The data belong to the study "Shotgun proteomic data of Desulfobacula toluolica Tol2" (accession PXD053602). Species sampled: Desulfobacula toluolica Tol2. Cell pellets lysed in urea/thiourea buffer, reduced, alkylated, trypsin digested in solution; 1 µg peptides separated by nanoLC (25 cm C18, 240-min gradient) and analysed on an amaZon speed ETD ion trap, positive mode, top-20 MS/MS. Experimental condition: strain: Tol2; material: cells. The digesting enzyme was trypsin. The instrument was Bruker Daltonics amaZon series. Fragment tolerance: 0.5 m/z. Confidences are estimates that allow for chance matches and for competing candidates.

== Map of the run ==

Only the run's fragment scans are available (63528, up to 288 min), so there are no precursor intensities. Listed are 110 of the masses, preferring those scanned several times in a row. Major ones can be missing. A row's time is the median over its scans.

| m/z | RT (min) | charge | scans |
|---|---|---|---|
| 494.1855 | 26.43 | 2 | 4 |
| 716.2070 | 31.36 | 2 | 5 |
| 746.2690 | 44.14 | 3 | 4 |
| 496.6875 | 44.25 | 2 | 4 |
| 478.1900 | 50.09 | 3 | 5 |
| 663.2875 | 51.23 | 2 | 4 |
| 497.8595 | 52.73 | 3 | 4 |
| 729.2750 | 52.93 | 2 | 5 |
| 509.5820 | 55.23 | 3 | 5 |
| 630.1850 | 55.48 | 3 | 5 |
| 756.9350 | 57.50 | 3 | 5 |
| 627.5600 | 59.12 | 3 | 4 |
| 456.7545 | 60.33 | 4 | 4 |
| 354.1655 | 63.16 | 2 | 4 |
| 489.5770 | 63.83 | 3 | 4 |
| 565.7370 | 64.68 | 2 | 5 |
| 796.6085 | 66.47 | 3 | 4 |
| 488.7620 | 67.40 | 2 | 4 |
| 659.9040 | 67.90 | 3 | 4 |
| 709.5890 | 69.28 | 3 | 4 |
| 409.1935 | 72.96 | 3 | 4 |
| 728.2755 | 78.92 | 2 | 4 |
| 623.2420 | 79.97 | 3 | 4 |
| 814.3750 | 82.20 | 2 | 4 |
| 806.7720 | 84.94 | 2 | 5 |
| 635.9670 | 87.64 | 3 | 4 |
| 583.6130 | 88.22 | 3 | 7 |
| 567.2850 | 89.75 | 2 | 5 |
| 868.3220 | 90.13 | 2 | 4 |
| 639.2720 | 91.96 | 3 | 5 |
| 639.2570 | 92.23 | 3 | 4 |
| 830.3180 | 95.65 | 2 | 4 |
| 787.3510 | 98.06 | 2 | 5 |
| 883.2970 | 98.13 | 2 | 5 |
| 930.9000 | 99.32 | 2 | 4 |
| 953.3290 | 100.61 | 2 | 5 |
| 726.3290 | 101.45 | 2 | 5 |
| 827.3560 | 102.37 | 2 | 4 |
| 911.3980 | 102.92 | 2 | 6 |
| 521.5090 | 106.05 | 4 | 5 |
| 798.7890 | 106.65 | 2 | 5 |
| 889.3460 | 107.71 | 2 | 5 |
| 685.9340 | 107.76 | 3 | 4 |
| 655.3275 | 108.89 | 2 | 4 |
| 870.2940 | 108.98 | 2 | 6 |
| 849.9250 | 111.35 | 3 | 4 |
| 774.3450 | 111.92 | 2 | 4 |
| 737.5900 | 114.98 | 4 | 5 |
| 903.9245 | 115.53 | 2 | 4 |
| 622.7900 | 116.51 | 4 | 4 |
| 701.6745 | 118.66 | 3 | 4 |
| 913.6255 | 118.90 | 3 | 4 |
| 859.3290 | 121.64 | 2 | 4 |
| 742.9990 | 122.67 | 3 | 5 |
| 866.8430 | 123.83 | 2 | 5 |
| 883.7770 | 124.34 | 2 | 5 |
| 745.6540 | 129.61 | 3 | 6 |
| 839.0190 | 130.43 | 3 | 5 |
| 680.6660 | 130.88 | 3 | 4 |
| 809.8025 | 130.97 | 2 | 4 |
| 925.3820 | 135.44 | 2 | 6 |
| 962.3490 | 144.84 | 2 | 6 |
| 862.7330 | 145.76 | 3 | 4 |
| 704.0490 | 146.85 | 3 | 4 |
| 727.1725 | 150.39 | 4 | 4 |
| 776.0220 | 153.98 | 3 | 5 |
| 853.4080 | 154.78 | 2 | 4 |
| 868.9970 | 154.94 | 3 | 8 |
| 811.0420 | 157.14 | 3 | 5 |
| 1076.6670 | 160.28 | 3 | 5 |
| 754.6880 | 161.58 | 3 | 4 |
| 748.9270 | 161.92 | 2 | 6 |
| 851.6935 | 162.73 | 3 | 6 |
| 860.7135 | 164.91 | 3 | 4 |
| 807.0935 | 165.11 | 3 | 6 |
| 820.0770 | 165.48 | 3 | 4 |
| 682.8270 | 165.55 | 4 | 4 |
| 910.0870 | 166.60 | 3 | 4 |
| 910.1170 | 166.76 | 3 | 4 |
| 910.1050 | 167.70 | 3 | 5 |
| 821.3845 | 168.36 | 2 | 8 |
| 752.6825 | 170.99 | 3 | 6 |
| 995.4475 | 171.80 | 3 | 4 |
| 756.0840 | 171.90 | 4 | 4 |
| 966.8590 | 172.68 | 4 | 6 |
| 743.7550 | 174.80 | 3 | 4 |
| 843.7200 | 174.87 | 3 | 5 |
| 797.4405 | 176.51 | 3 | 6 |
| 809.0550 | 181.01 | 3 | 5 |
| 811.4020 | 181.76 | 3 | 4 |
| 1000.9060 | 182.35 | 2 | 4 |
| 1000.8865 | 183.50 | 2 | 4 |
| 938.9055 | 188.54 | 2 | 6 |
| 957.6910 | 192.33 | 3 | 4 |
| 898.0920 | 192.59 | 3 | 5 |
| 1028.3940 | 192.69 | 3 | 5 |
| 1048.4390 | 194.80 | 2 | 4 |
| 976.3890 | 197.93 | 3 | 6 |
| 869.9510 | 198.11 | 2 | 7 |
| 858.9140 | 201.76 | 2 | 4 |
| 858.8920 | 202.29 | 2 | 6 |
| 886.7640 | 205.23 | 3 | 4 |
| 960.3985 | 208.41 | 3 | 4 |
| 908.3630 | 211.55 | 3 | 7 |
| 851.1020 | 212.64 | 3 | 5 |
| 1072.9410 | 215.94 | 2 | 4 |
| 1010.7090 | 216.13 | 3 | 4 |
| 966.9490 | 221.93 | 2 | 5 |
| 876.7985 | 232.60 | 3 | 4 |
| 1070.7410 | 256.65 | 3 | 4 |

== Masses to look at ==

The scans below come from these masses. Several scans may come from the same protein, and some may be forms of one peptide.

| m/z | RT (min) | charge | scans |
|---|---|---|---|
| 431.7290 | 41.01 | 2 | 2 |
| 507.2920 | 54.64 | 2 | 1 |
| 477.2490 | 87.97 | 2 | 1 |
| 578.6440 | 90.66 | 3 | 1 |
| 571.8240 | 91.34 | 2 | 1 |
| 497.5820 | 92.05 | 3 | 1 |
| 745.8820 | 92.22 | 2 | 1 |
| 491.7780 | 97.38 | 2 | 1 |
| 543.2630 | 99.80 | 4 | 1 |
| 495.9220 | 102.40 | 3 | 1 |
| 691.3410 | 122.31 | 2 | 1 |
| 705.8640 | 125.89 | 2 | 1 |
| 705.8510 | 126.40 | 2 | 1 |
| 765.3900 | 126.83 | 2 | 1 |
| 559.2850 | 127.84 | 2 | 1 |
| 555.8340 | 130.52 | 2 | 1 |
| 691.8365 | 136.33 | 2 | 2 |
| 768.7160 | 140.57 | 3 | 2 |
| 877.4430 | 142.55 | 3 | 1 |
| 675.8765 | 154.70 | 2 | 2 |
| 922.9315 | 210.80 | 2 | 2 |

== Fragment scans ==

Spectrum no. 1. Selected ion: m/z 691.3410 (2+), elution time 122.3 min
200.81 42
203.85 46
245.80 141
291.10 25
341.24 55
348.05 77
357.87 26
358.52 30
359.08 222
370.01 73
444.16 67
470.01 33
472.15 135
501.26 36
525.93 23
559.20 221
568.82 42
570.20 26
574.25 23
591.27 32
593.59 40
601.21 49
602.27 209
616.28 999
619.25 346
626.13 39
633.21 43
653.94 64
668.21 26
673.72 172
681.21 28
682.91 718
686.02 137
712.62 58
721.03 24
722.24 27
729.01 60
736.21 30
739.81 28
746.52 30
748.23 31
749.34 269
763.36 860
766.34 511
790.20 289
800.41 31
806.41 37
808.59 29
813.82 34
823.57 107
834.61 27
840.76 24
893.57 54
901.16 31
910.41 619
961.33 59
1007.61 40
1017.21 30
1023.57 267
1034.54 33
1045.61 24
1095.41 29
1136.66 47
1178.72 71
ID: MNILFFGPNGSGK [high, 99%]
Source protein: Adenylate kinase (adk, K0NFQ6)
Peaks accounted for: y7+ = 616.28, y8+ = 763.36, y9+ = 910.41, b6+ = 766.34, b5+ = 619.25, b6-NH3+ = 749.34, y10+ = 1023.57, b3+ = 359.08, y6+ = 559.20, b5-NH3+ = 602.27, b4+ = 472.15, y4+ = 348.05, b3-H2O+ = 341.24, b5-H2O+ = 601.21, y11+ = 1136.66, y11++ = 568.82, b7-NH3+ = 806.41, b9+ = 1034.54, a5+ = 591.27, y3+ = 291.10

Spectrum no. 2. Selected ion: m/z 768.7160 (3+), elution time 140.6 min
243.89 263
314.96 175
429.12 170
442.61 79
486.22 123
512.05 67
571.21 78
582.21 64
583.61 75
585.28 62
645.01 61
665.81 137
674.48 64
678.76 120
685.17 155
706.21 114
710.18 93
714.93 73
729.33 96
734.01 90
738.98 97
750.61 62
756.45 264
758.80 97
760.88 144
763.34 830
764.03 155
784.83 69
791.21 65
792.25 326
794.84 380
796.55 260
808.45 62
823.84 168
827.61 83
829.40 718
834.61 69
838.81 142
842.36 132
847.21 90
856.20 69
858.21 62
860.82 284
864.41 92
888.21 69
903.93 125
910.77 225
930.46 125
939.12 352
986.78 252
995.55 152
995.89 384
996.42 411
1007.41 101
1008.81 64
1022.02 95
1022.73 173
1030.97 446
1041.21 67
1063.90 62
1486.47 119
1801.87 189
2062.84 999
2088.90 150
ID: KIQVMDLAALGTSFDEVGGGAPK [high, 99%]
Source protein: Electron transfer flavoprotein subunit beta (bamO, K0N366)
Peaks accounted for: y21+ = 2062.84, y9+ = 829.40, b21++ = 1030.97, b20++ = 995.89, b16++ = 860.82, y2+ = 243.89, b20-H2O++ or b20-NH3++ = 986.78, y3+ = 314.96, y5+ = 429.12, y6+ = 486.22, y16++ = 738.98, b14-H2O++ = 729.33, b21-H2O++ = 1022.02, b11++ = 571.21, b5-H2O+ = 582.21, y7+ = 585.28

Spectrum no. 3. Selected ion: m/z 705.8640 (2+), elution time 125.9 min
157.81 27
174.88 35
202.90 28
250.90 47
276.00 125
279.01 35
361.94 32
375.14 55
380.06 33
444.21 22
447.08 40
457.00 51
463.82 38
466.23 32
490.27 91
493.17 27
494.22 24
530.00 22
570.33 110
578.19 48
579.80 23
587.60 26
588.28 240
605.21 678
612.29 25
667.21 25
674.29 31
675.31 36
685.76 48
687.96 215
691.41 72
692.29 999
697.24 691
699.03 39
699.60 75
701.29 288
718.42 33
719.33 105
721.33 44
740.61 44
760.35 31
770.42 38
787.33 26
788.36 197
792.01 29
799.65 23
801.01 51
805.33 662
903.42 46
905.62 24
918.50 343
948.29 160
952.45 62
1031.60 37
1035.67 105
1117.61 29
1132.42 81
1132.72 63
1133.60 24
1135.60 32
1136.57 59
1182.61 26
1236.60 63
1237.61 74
ID: FMTILLSDDVTR [high, 99%]
Source protein: Small ribosomal subunit protein bS6 (rpsF, K0NKH6)
Peaks accounted for: y6+ = 692.29, y5+ = 605.21, y7+ = 805.33, y8+ = 918.50, b6-H2O+ = 701.29, b5-H2O+ = 588.28, b7-H2O+ or y7-NH3+ = 788.36, y2+ = 276.00, b6+ = 719.33, y4+ = 490.27, y10+ = 1132.42, b11+ = 1236.60, y3+ = 375.14, a5+ = 578.19, a2+ = 250.90, b8-H2O+ = 903.42, y9+ = 1031.60, y6-NH3+ = 675.31, y1+ = 174.88, b2+ = 279.01, b3+ = 380.06, b10+ = 1135.60, b3-H2O+ = 361.94, y6-H2O+ = 674.29, b10-H2O+ = 1117.61, b4+ = 493.17, y7-H2O+ = 787.33

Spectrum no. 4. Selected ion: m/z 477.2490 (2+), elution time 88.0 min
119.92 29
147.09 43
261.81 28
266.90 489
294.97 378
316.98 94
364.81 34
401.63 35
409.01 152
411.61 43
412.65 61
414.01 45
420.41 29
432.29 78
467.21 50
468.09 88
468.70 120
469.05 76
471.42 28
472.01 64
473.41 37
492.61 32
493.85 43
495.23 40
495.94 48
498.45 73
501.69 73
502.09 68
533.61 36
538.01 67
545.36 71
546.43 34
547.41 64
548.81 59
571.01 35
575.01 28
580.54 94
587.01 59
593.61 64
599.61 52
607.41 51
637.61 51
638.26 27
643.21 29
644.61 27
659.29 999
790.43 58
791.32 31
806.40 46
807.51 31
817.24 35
ID: FFNIDAVK [high, 99%]
Source protein: Pyruvate:ferredoxin oxidoreductase (nifJ, K0NT64)
Peaks accounted for: y6+ = 659.29, a2+ = 266.90, b2+ = 294.97, b3+ = 409.01, y3+ = 316.98, parent-H2O++ = 468.09, y4+ = 432.29, y5+ = 545.36, y7+ = 806.40, y1+ = 147.09, y5+ 13C = 546.43

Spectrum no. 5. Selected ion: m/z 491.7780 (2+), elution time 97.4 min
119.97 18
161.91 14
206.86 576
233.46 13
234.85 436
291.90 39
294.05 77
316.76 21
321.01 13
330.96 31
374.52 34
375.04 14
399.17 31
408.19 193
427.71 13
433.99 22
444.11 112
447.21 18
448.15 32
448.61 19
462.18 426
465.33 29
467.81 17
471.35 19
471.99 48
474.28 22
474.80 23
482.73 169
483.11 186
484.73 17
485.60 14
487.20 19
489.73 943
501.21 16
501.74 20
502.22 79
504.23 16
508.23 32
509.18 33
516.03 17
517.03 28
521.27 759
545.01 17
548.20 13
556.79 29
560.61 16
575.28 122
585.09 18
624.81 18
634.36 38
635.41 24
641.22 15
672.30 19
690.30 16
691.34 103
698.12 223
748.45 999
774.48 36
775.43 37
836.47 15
ID: SFGGIINFK [high, 99%]
Source protein: TonB-dependent receptor (TOL2_C37560, K0NSF6)
Peaks accounted for: y7+ = 748.45, y4+ = 521.27, b5+ = 462.18, y3+ = 408.19, parent-H2O++ = 482.73, b6+ = 575.28, b5-H2O+ = 444.11, y6+ = 691.34, y2+ = 294.05, y5+ = 634.36, y8++ = 448.15

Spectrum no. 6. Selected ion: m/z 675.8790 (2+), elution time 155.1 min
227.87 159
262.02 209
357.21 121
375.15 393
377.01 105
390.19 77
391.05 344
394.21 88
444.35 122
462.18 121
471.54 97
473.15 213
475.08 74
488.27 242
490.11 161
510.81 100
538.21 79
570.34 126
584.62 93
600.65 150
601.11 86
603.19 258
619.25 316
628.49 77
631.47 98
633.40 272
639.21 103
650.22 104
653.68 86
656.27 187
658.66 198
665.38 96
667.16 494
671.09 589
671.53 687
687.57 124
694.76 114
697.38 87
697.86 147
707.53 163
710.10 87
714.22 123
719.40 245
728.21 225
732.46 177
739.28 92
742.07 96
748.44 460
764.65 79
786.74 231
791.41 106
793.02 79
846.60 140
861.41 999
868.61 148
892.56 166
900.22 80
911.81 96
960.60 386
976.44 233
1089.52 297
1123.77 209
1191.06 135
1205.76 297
ID: LNYVIEMLLDK [high, 99%]
Source protein: Adenylate kinase (adk, K0NFQ6)
Peaks accounted for: y7+ = 861.41, parent-H2O++ = 667.16, y6+ = 748.44, y3+ = 375.15, y8+ = 960.60, b3+ = 391.05, y5+ = 619.25, b9+ = 1089.52, b5+ = 603.19, y4+ = 488.27, b8+ = 976.44, b4-NH3+ = 473.15, y9+ = 1123.77, y2+ = 262.02, b6+ = 732.46, b4+ = 490.11, b2+ = 227.87, b6-H2O+ = 714.22, a4+ = 462.18, y3-H2O+ = 357.21

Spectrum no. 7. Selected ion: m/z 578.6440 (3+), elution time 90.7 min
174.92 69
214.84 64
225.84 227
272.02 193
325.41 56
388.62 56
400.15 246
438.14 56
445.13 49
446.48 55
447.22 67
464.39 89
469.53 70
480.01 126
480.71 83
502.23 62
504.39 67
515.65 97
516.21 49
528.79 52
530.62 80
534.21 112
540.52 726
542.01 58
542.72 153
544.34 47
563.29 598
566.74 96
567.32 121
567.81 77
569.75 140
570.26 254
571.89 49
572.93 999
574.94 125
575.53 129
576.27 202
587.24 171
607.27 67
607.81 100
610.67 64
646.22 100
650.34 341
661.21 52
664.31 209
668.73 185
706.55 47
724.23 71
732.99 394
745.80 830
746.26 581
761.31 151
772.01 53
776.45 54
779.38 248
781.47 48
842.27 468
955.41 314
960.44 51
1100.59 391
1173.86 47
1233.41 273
ID: DKYNIAHIESGAIFR [high, 99%]
Source protein: Adenylate kinase (adk, K0NFQ6)
Peaks accounted for: parent-H2O+++ = 572.93, y13++ = 745.80, y14+++ = 540.52, y5+ = 563.29, b7+ = 842.27, y10+ = 1100.59, y6+ = 650.34, b8+ = 955.41, y7+ = 779.38, y12++ = 664.31, b9++ = 542.72, y11++ = 607.81, y9++ = 515.65, y8++ = 447.22

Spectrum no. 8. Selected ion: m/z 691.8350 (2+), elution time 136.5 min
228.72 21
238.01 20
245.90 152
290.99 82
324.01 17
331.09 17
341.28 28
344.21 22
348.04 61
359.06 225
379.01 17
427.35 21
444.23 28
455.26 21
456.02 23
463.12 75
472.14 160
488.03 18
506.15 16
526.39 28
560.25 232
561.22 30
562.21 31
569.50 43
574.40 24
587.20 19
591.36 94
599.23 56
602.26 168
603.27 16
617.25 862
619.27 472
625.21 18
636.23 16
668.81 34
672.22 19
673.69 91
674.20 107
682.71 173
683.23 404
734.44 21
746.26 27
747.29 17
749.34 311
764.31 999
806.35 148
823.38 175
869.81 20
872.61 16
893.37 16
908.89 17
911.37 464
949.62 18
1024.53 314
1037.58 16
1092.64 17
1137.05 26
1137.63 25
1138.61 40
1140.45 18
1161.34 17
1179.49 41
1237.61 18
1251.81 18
Relative to scan 1, this peptide measures about 0.99 Da heavier. Shared peaks include that scan's b3+, b4+, b5+, y3+ and y4+.
ID: MNILFFGPN(+0.98)GSGK [high, 98%]
Source protein: Adenylate kinase (adk, K0NFQ6)
Peaks accounted for: y8+ = 764.31, y7+ = 617.25, b5+ = 619.27, y9+ = 911.37, y10+ = 1024.53, b6-NH3+ = 749.34, y6+ = 560.25, b3+ = 359.06, b7+ = 823.38, parent-H2O++ = 682.71, b5-NH3+ = 602.26, b4+ = 472.14, b2+ = 245.90, b7-NH3+ = 806.35, a5+ = 591.36, y3+ = 290.99, y5+ = 463.12, y4+ = 348.04, y7-H2O+ = 599.23, b11+ = 1179.49, y6+ 13C = 561.22, a4+ = 444.23, y8-H2O+ = 746.26, y11+ = 1137.63, b4-NH3+ = 455.26, y9-H2O+ = 893.37, b5-NH3+ 13C = 603.27

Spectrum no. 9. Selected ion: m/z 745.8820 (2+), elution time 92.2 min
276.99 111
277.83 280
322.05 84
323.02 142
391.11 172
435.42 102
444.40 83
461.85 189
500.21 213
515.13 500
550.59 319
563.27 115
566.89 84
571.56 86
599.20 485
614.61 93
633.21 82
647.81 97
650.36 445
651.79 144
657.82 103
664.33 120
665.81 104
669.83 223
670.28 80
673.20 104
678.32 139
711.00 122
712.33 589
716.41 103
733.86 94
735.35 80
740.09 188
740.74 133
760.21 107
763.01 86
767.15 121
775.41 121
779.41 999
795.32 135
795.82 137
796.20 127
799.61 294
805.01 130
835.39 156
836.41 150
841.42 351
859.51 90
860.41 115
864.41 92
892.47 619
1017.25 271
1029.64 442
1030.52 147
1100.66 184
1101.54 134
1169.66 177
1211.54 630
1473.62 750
Against scan 7, the neutral mass is about 243.16 Da lighter. Recurring here: that scan's y5+, y6+, y7+, y10+ and y12++. Shifted by that mass: that scan's b7+ to 599.20 (b5+ here), b8+ to 712.33 (b6+ here).
ID: YNIAHIESGAIFR [high, 99%]
Source protein: Adenylate kinase (adk, K0NFQ6)
Peaks accounted for: y7+ = 779.41, y8+ = 892.47, b6+ = 712.33, y9++ = 515.13, b5+ = 599.20, y6+ = 650.36, y9+ = 1029.64, b7+ = 841.42, y10++ = 550.59, y10+ = 1100.66, b11+ = 1169.66, b3+ = 391.11, y9+ 13C = 1030.52, y10+ 13C = 1101.54, y12++ = 664.33, y5+ = 563.27, y3+ = 435.42, y2+ = 322.05, b4-H2O+ = 444.40

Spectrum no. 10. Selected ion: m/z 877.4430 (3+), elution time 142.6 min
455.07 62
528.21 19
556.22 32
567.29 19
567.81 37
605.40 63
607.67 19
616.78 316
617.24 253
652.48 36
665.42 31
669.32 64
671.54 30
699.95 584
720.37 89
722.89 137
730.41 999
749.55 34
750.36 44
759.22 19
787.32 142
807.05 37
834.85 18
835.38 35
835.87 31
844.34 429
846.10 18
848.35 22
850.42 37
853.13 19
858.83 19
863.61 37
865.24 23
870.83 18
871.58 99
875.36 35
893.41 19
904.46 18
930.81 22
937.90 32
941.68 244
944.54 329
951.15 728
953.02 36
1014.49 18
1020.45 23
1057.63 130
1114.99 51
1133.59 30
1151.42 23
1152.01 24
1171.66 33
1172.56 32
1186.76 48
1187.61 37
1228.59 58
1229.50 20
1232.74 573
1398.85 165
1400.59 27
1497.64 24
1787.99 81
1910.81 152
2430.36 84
ID: AKEYIDKGDLVPDEITIPMVLDR [high, 99%]
Source protein: Adenylate kinase (adk, K0NFQ6)
Peaks accounted for: y6+ = 730.41, b17++ = 951.15, y12++ = 699.95, b11+ = 1232.74, b15++ = 844.34, y8+ = 944.54, b11++ = 616.78, y12+ = 1398.85, b14++ = 787.32, b13++ = 722.89, y9+ = 1057.63, parent-H2O+++ = 871.58, b6+ = 720.37, b16+ = 1787.99, b5+ = 605.40, b22++ = 1228.59, y10+ = 1186.76, y15++ = 863.61, y10+ 13C = 1187.61, y13++ = 749.55, b12++ = 665.42, b10+ = 1133.59, b9+ = 1020.45

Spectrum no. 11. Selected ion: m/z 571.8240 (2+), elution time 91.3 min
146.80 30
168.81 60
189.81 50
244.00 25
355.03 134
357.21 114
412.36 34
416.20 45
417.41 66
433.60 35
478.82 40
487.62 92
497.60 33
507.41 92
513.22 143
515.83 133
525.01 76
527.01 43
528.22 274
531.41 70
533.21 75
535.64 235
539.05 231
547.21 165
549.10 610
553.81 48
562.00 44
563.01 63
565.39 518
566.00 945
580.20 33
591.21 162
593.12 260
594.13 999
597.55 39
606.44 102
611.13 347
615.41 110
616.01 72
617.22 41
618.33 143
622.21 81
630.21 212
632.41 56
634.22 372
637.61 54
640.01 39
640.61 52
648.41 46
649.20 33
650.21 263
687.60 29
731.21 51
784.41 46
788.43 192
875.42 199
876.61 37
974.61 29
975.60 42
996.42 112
ID: APVSGIAMGLVK [high, 99%]
Source protein: Polyribonucleotide nucleotidyltransferase (pnp, K0NFW4)
Peaks accounted for: y9+ = 875.42, y8+ = 788.43, y5+ = 547.21, y6+ = 618.33, b4+ = 355.03, b11+ = 996.42, y10++ = 487.62, b9+ = 784.41, y4+ = 416.20, y9+ 13C = 876.61, y10+ = 974.61

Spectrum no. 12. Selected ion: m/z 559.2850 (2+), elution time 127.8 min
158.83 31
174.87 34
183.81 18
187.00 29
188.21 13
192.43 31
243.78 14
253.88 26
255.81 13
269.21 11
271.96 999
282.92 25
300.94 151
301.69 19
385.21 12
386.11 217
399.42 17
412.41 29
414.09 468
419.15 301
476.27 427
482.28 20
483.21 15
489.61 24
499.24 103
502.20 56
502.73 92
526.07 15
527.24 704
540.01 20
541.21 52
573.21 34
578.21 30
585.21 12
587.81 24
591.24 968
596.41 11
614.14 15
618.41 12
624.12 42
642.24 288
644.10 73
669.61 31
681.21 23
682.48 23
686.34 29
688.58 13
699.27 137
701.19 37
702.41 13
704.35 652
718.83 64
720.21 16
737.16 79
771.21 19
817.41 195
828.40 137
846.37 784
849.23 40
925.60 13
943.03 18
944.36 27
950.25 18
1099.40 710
ID: GGWLLDGFPR [high, 99%]
Source protein: Adenylate kinase (adk, K0NFQ6)
Peaks accounted for: y2+ = 271.96, y5+ = 591.24, b8+ = 846.37, b5+ = 527.24, y6+ = 704.35, b4+ = 414.09, y4+ = 476.27, y3+ = 419.15, b6+ = 642.24, a4+ = 386.11, y7+ = 817.41, b3+ = 300.94, b7+ = 699.27, b8-H2O+ = 828.40, a5+ = 499.24, y8++ = 502.73, b6-H2O+ = 624.12, y5-H2O+ = 573.21, y6-H2O+ = 686.34, b3-H2O+ = 282.92, b7-H2O+ = 681.21

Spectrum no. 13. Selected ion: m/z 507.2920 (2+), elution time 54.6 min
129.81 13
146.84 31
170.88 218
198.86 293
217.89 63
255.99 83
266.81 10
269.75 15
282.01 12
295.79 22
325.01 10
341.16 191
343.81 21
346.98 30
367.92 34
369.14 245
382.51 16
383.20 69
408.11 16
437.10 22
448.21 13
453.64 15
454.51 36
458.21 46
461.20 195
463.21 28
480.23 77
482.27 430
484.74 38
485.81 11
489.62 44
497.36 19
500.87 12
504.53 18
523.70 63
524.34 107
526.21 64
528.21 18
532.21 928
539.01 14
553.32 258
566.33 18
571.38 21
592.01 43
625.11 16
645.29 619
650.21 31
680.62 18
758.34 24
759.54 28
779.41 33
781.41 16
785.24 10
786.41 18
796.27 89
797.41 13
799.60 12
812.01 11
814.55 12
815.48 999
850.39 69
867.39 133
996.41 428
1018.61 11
ID: VVGLLANEAK [high, 99%]
Source protein: Electron transfer flavoprotein subunit beta (bamO, K0N366)
Peaks accounted for: y8+ = 815.48, y5+ = 532.21, y6+ = 645.29, b5+ = 482.27, b6+ = 553.32, b4+ = 369.14, y4+ = 461.20, a4+ = 341.16, b9+ = 867.39, b8+ = 796.27, b3+ = 255.99, b9-NH3+ = 850.39, b8-NH3+ = 779.41, b7-NH3+ = 650.21, y3+ = 346.98, y7+ = 758.34

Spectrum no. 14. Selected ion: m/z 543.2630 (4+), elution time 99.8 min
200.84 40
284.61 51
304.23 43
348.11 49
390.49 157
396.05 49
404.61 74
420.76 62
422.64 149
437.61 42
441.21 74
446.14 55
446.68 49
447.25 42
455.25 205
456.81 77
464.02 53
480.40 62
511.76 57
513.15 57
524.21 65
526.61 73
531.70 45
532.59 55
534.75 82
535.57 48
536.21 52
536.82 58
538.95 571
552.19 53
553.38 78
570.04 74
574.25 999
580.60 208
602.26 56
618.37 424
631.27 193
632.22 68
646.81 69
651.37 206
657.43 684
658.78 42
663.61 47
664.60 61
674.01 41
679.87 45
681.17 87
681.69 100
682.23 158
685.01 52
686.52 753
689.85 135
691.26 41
ID: ISDNHQITLGMDTAHLFQK selected as M+1 [fairly high, 90%]
Source protein: TonB-dependent receptor (TOL2_C37560, K0NSF6)
Peaks accounted for: y10++ = 574.25, y17+++ = 657.43, y15+++ = 580.60, b8++ = 455.25, y11++ = 631.27, y12++ = 681.69

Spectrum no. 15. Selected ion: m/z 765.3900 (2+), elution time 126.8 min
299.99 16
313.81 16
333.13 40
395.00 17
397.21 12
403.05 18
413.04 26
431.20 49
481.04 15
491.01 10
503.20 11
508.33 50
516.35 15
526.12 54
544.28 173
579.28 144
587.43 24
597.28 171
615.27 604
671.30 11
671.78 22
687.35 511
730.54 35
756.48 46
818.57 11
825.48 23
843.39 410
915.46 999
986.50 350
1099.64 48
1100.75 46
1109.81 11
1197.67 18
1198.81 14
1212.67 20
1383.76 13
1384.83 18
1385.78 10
ID: STEILAPMPGSIWK [high, 99%]
Source protein: Putative biotin/lipoyl attachment protein (TOL2_C38240, K0NMX3)
Peaks accounted for: y8+ = 915.46, b6+ = 615.27, y6+ = 687.35, b8+ = 843.39, y9+ = 986.50, b5+ = 544.28, b6-H2O+ = 597.28, b5-H2O+ = 526.12, b4+ = 431.20, y10+ = 1099.64, parent-H2O++ = 756.48, y2+ = 333.13, b4-H2O+ = 413.04, a6+ = 587.43, b8-H2O+ = 825.48, y11+ = 1212.67, b12+ = 1197.67, b12+ 13C = 1198.81, b13+ = 1383.76

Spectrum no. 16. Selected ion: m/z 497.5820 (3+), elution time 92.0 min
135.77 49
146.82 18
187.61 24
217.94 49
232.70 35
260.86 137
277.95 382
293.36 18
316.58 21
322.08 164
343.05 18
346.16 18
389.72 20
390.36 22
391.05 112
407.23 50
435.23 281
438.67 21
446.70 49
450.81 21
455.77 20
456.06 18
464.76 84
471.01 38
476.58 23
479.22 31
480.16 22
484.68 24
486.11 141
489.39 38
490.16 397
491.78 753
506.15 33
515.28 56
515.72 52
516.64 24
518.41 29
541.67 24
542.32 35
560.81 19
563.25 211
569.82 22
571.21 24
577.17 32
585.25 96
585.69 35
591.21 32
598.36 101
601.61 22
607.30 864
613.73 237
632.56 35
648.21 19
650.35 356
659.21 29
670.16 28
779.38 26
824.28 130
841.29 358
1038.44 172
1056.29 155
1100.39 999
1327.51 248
Same neutral mass as scan 9, at another charge and at about the same time. The peaks in common include scan 9's b7+, y2+, y3+, y5+, y6+, y7+, y9++ and y10+.
ID: YNIAHIESGAIFR [high, 99%]
Source protein: Adenylate kinase (adk, K0NFQ6)
Peaks accounted for: y10+ = 1100.39, y11++ = 607.30, parent-H2O+++ = 491.78, b2+ = 277.95, b7+ = 841.29, y6+ = 650.35, y3+ = 435.23, y12+ = 1327.51, y5+ = 563.25, b10-H2O+ = 1038.44, y2+ = 322.08, b10+ = 1056.29, b2-NH3+ = 260.86, b7-NH3+ = 824.28, b3+ = 391.05, y11-H2O++ = 598.36, b11++ = 585.25, b8++ = 464.76, y9++ = 515.28, y3++ = 217.94, y8++ = 446.70, y4+ = 506.15, y7+ = 779.38, y10-H2O++ = 541.67, a5+ = 571.21, y7++ = 390.36, y6-H2O++ = 316.58

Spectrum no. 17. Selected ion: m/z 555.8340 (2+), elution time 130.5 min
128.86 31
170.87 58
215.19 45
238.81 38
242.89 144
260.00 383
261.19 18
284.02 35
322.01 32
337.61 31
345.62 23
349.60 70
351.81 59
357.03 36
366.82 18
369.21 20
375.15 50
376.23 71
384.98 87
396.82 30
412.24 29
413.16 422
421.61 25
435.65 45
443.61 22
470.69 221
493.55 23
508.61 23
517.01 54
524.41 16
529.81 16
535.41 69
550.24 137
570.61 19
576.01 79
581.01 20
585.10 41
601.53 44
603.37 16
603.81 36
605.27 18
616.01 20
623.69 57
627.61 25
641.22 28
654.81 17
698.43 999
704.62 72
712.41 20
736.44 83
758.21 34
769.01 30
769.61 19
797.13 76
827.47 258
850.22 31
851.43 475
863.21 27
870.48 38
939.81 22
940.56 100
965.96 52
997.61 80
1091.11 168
ID: LGLEPLIDLK [high, 99%]
Source protein: Nicotinate-nucleotide--dimethylbenzimidazole phosphoribosyltransferase (cobT, K0NCE1)
Peaks accounted for: y6+ = 698.43, b8+ = 851.43, b4+ = 413.16, y2+ = 260.00, y7+ = 827.47, y8++ = 470.69, y8+ = 940.56, b7+ = 736.44, y9+ = 997.61, y3+ = 375.15

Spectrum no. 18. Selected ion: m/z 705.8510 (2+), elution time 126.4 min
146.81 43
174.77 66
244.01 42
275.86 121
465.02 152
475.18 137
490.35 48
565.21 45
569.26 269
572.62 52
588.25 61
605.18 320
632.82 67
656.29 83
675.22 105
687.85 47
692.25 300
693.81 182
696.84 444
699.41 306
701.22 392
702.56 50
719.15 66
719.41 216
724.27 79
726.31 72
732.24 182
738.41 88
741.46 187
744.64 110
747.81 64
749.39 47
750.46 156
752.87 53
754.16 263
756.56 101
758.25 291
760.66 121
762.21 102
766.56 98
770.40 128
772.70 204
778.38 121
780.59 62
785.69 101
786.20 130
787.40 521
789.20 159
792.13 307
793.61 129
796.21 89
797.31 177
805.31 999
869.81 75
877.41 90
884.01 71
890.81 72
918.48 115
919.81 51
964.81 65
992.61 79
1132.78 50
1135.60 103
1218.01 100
The same precursor as scan 3. Shared peaks include that scan's b6+, b10+, y2+, y4+, y5+, y6+, y7+ and y8+.
ID: FMTILLSDDVTR [high, 99%]
Source protein: Small ribosomal subunit protein bS6 (rpsF, K0NKH6)
Peaks accounted for: y7+ = 805.31, parent-H2O++ = 696.84, b6-H2O+ = 701.22, y5+ = 605.18, y6+ = 692.25, b6+ = 719.41, b4-H2O+ = 475.18, a7+ = 778.38, y2+ = 275.86, y8+ = 918.48, y6-NH3+ = 675.22, b10+ = 1135.60, y4+ = 490.35

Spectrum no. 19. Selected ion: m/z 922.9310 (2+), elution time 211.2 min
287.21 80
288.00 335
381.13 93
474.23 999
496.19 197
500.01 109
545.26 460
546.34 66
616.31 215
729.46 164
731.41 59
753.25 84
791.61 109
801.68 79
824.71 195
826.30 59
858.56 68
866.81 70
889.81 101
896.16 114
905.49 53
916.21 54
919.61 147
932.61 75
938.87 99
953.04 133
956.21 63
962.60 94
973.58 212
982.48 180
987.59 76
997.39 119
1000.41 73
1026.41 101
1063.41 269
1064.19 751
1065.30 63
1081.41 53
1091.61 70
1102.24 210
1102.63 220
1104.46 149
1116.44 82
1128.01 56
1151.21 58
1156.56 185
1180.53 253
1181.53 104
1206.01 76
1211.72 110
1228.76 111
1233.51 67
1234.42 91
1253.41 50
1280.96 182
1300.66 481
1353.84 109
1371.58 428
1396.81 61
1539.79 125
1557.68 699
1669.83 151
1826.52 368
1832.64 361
ID: SFLTYEMDELAAWLR [high, 99%]
Source protein: TonB-dependent receptor (TOL2_C37560, K0NSF6)
Peaks accounted for: y3+ = 474.23, b13+ = 1557.68, b11+ = 1300.66, y4+ = 545.26, b12+ = 1371.58, y2+ = 288.00, y5+ = 616.31, y8+ = 973.58, y6+ = 729.46, y9+ = 1104.46, b13-H2O+ = 1539.79, b9+ = 1116.44, y7+ = 858.56, y10+ = 1233.51, y4+ 13C = 546.34, y11+ = 1396.81

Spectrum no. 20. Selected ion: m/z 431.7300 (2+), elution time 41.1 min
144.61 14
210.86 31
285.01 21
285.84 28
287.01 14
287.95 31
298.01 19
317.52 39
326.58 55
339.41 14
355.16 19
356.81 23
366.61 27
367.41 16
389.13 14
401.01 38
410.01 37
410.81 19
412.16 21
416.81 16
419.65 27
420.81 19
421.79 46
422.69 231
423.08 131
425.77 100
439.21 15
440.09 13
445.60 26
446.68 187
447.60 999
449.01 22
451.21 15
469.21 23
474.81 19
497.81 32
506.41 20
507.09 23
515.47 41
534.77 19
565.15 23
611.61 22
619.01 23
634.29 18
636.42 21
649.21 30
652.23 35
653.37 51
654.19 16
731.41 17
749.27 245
ID: LPSGGYIR [medium, 80%]
Source protein: TonB-dependent receptor (TOL2_C37560, K0NSF6), if the peptide is right
Peaks accounted for: y7+ = 749.27, parent-H2O++ = 422.69, y6++ = 326.58, y6+ = 652.23, b2+ = 210.86, y2+ = 287.95, y5+ = 565.15, b5+ = 412.16

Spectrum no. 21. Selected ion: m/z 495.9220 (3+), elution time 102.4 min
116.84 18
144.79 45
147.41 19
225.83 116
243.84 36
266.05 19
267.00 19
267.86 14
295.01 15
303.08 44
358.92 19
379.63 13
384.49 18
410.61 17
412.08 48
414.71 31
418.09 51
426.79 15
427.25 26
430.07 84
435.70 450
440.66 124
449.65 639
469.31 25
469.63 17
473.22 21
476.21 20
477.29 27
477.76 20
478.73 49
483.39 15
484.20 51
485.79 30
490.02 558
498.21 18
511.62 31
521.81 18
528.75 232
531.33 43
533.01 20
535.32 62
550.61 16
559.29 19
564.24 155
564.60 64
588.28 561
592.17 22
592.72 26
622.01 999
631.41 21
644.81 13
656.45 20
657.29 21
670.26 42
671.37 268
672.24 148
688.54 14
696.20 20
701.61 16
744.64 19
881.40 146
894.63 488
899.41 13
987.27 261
ID: GSVDAAHFLGLDGVK [high, 99%]
Source protein: AroF3: phospho-2-dehydro-3-deoxyheptonate aldolase (aroF3, K0NPL5)
Peaks accounted for: y12++ = 622.01, b9++ = 449.65, y6+ = 588.28, parent-H2O+++ = 490.02, y13++ = 671.37, y10++ = 528.75, y11++ = 564.24, b9-H2O++ = 440.66, b5+ = 430.07, y4+ = 418.09, b5-H2O+ = 412.08, y3+ = 303.08, y5+ = 531.33, b14++ = 670.26, b12++ = 592.72, b10-H2O++ = 469.31, a6+ = 473.22

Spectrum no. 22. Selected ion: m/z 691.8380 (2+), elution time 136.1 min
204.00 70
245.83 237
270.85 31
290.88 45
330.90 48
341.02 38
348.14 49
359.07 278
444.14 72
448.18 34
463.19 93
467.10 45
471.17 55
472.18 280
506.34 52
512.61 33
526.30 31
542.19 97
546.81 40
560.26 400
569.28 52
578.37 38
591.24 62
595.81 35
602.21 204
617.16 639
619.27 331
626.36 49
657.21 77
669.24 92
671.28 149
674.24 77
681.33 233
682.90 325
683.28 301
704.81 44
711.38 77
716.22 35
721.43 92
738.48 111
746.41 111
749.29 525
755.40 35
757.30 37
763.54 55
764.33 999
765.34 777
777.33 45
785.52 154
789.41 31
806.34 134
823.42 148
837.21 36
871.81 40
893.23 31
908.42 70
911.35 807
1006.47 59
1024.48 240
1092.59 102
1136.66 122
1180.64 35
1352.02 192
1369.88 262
The same precursor as scan 8 and at about the same time. Shared peaks include that scan's b7+, y4+, y5+, y6+, y7+, y8+, y9+ and y10+.
ID: MNILFFGPN(+0.98)GSGK [high, 98%]
Source protein: Adenylate kinase (adk, K0NFQ6)
Peaks accounted for: y8+ = 764.33, y9+ = 911.35, y7+ = 617.16, b6-NH3+ = 749.29, y6+ = 560.26, b5+ = 619.27, parent-H2O++ = 682.90, b4+ = 472.18, b3+ = 359.07, y10+ = 1024.48, b5-NH3+ = 602.21, b7+ = 823.42, b7-NH3+ = 806.34, b10+ = 1092.59, y6-H2O+ = 542.19, y5+ = 463.19, a4+ = 444.14, y2+ = 204.00, a5+ = 591.24, y10-H2O+ = 1006.47, y11++ = 569.28, y4+ = 348.14, y12++ = 626.36, b3-H2O+ = 341.02, y10++ = 512.61

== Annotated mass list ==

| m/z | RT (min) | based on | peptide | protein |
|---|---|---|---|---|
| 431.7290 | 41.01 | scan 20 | LPSGGYIR (uncertain) | TonB-dependent receptor (K0NSF6), if the peptide is right |
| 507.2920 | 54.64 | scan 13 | VVGLLANEAK | bamO |
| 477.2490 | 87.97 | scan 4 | FFNIDAVK | nifJ |
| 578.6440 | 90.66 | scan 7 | DKYNIAHIESGAIFR | adk |
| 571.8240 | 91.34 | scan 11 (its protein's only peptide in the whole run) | APVSGIAMGLVK | pnp (rests on one peptide) |
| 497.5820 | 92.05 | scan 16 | YNIAHIESGAIFR | adk |
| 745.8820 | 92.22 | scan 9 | YNIAHIESGAIFR | adk |
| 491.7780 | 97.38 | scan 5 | SFGGIINFK | TonB-dependent receptor (K0NSF6) |
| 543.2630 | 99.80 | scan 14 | ISDNHQITLGMDTAHLFQK selected as M+1 | TonB-dependent receptor (K0NSF6) |
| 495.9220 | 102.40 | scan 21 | GSVDAAHFLGLDGVK | aroF3 |
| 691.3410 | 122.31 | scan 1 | MNILFFGPNGSGK | adk |
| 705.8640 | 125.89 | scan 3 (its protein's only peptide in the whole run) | FMTILLSDDVTR | rpsF (rests on one peptide) |
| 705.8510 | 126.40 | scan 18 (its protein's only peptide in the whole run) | FMTILLSDDVTR | rpsF (rests on one peptide) |
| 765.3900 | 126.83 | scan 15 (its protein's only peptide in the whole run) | STEILAPMPGSIWK | Putative biotin/lipoyl attachment protein (K0NMX3) (rests on one peptide) |
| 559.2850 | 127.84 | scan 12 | GGWLLDGFPR | adk |
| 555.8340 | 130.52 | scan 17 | LGLEPLIDLK | cobT |
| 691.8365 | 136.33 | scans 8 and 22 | MNILFFGPN(+0.98)GSGK | adk |
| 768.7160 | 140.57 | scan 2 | KIQVMDLAALGTSFDEVGGGAPK | bamO |
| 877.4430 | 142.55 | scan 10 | AKEYIDKGDLVPDEITIPMVLDR | adk |
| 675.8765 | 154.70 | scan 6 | LNYVIEMLLDK | adk |
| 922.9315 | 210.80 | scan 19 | SFLTYEMDELAAWLR | TonB-dependent receptor (K0NSF6) |

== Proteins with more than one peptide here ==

- Scans 1, 6, 7, 8, 9, 10, 12, 16 and 22: 6 peptides of Adenylate kinase (adk, K0NFQ6). These scans cover residues 1-13, 22-36, 49-71, 79-88 and 107-117 of its 224 residues.
- Scans 2 and 13: 2 peptides of Electron transfer flavoprotein subunit beta (bamO, K0N366). These scans cover residues 198-220 and 249-258 of its 260 residues.
- Scans 5, 14 and 19: 3 peptides of TonB-dependent receptor (TOL2_C37560, K0NSF6). These scans cover residues 153-161, 348-366 and 440-454 of its 702 residues. Scan 20 may belong here too.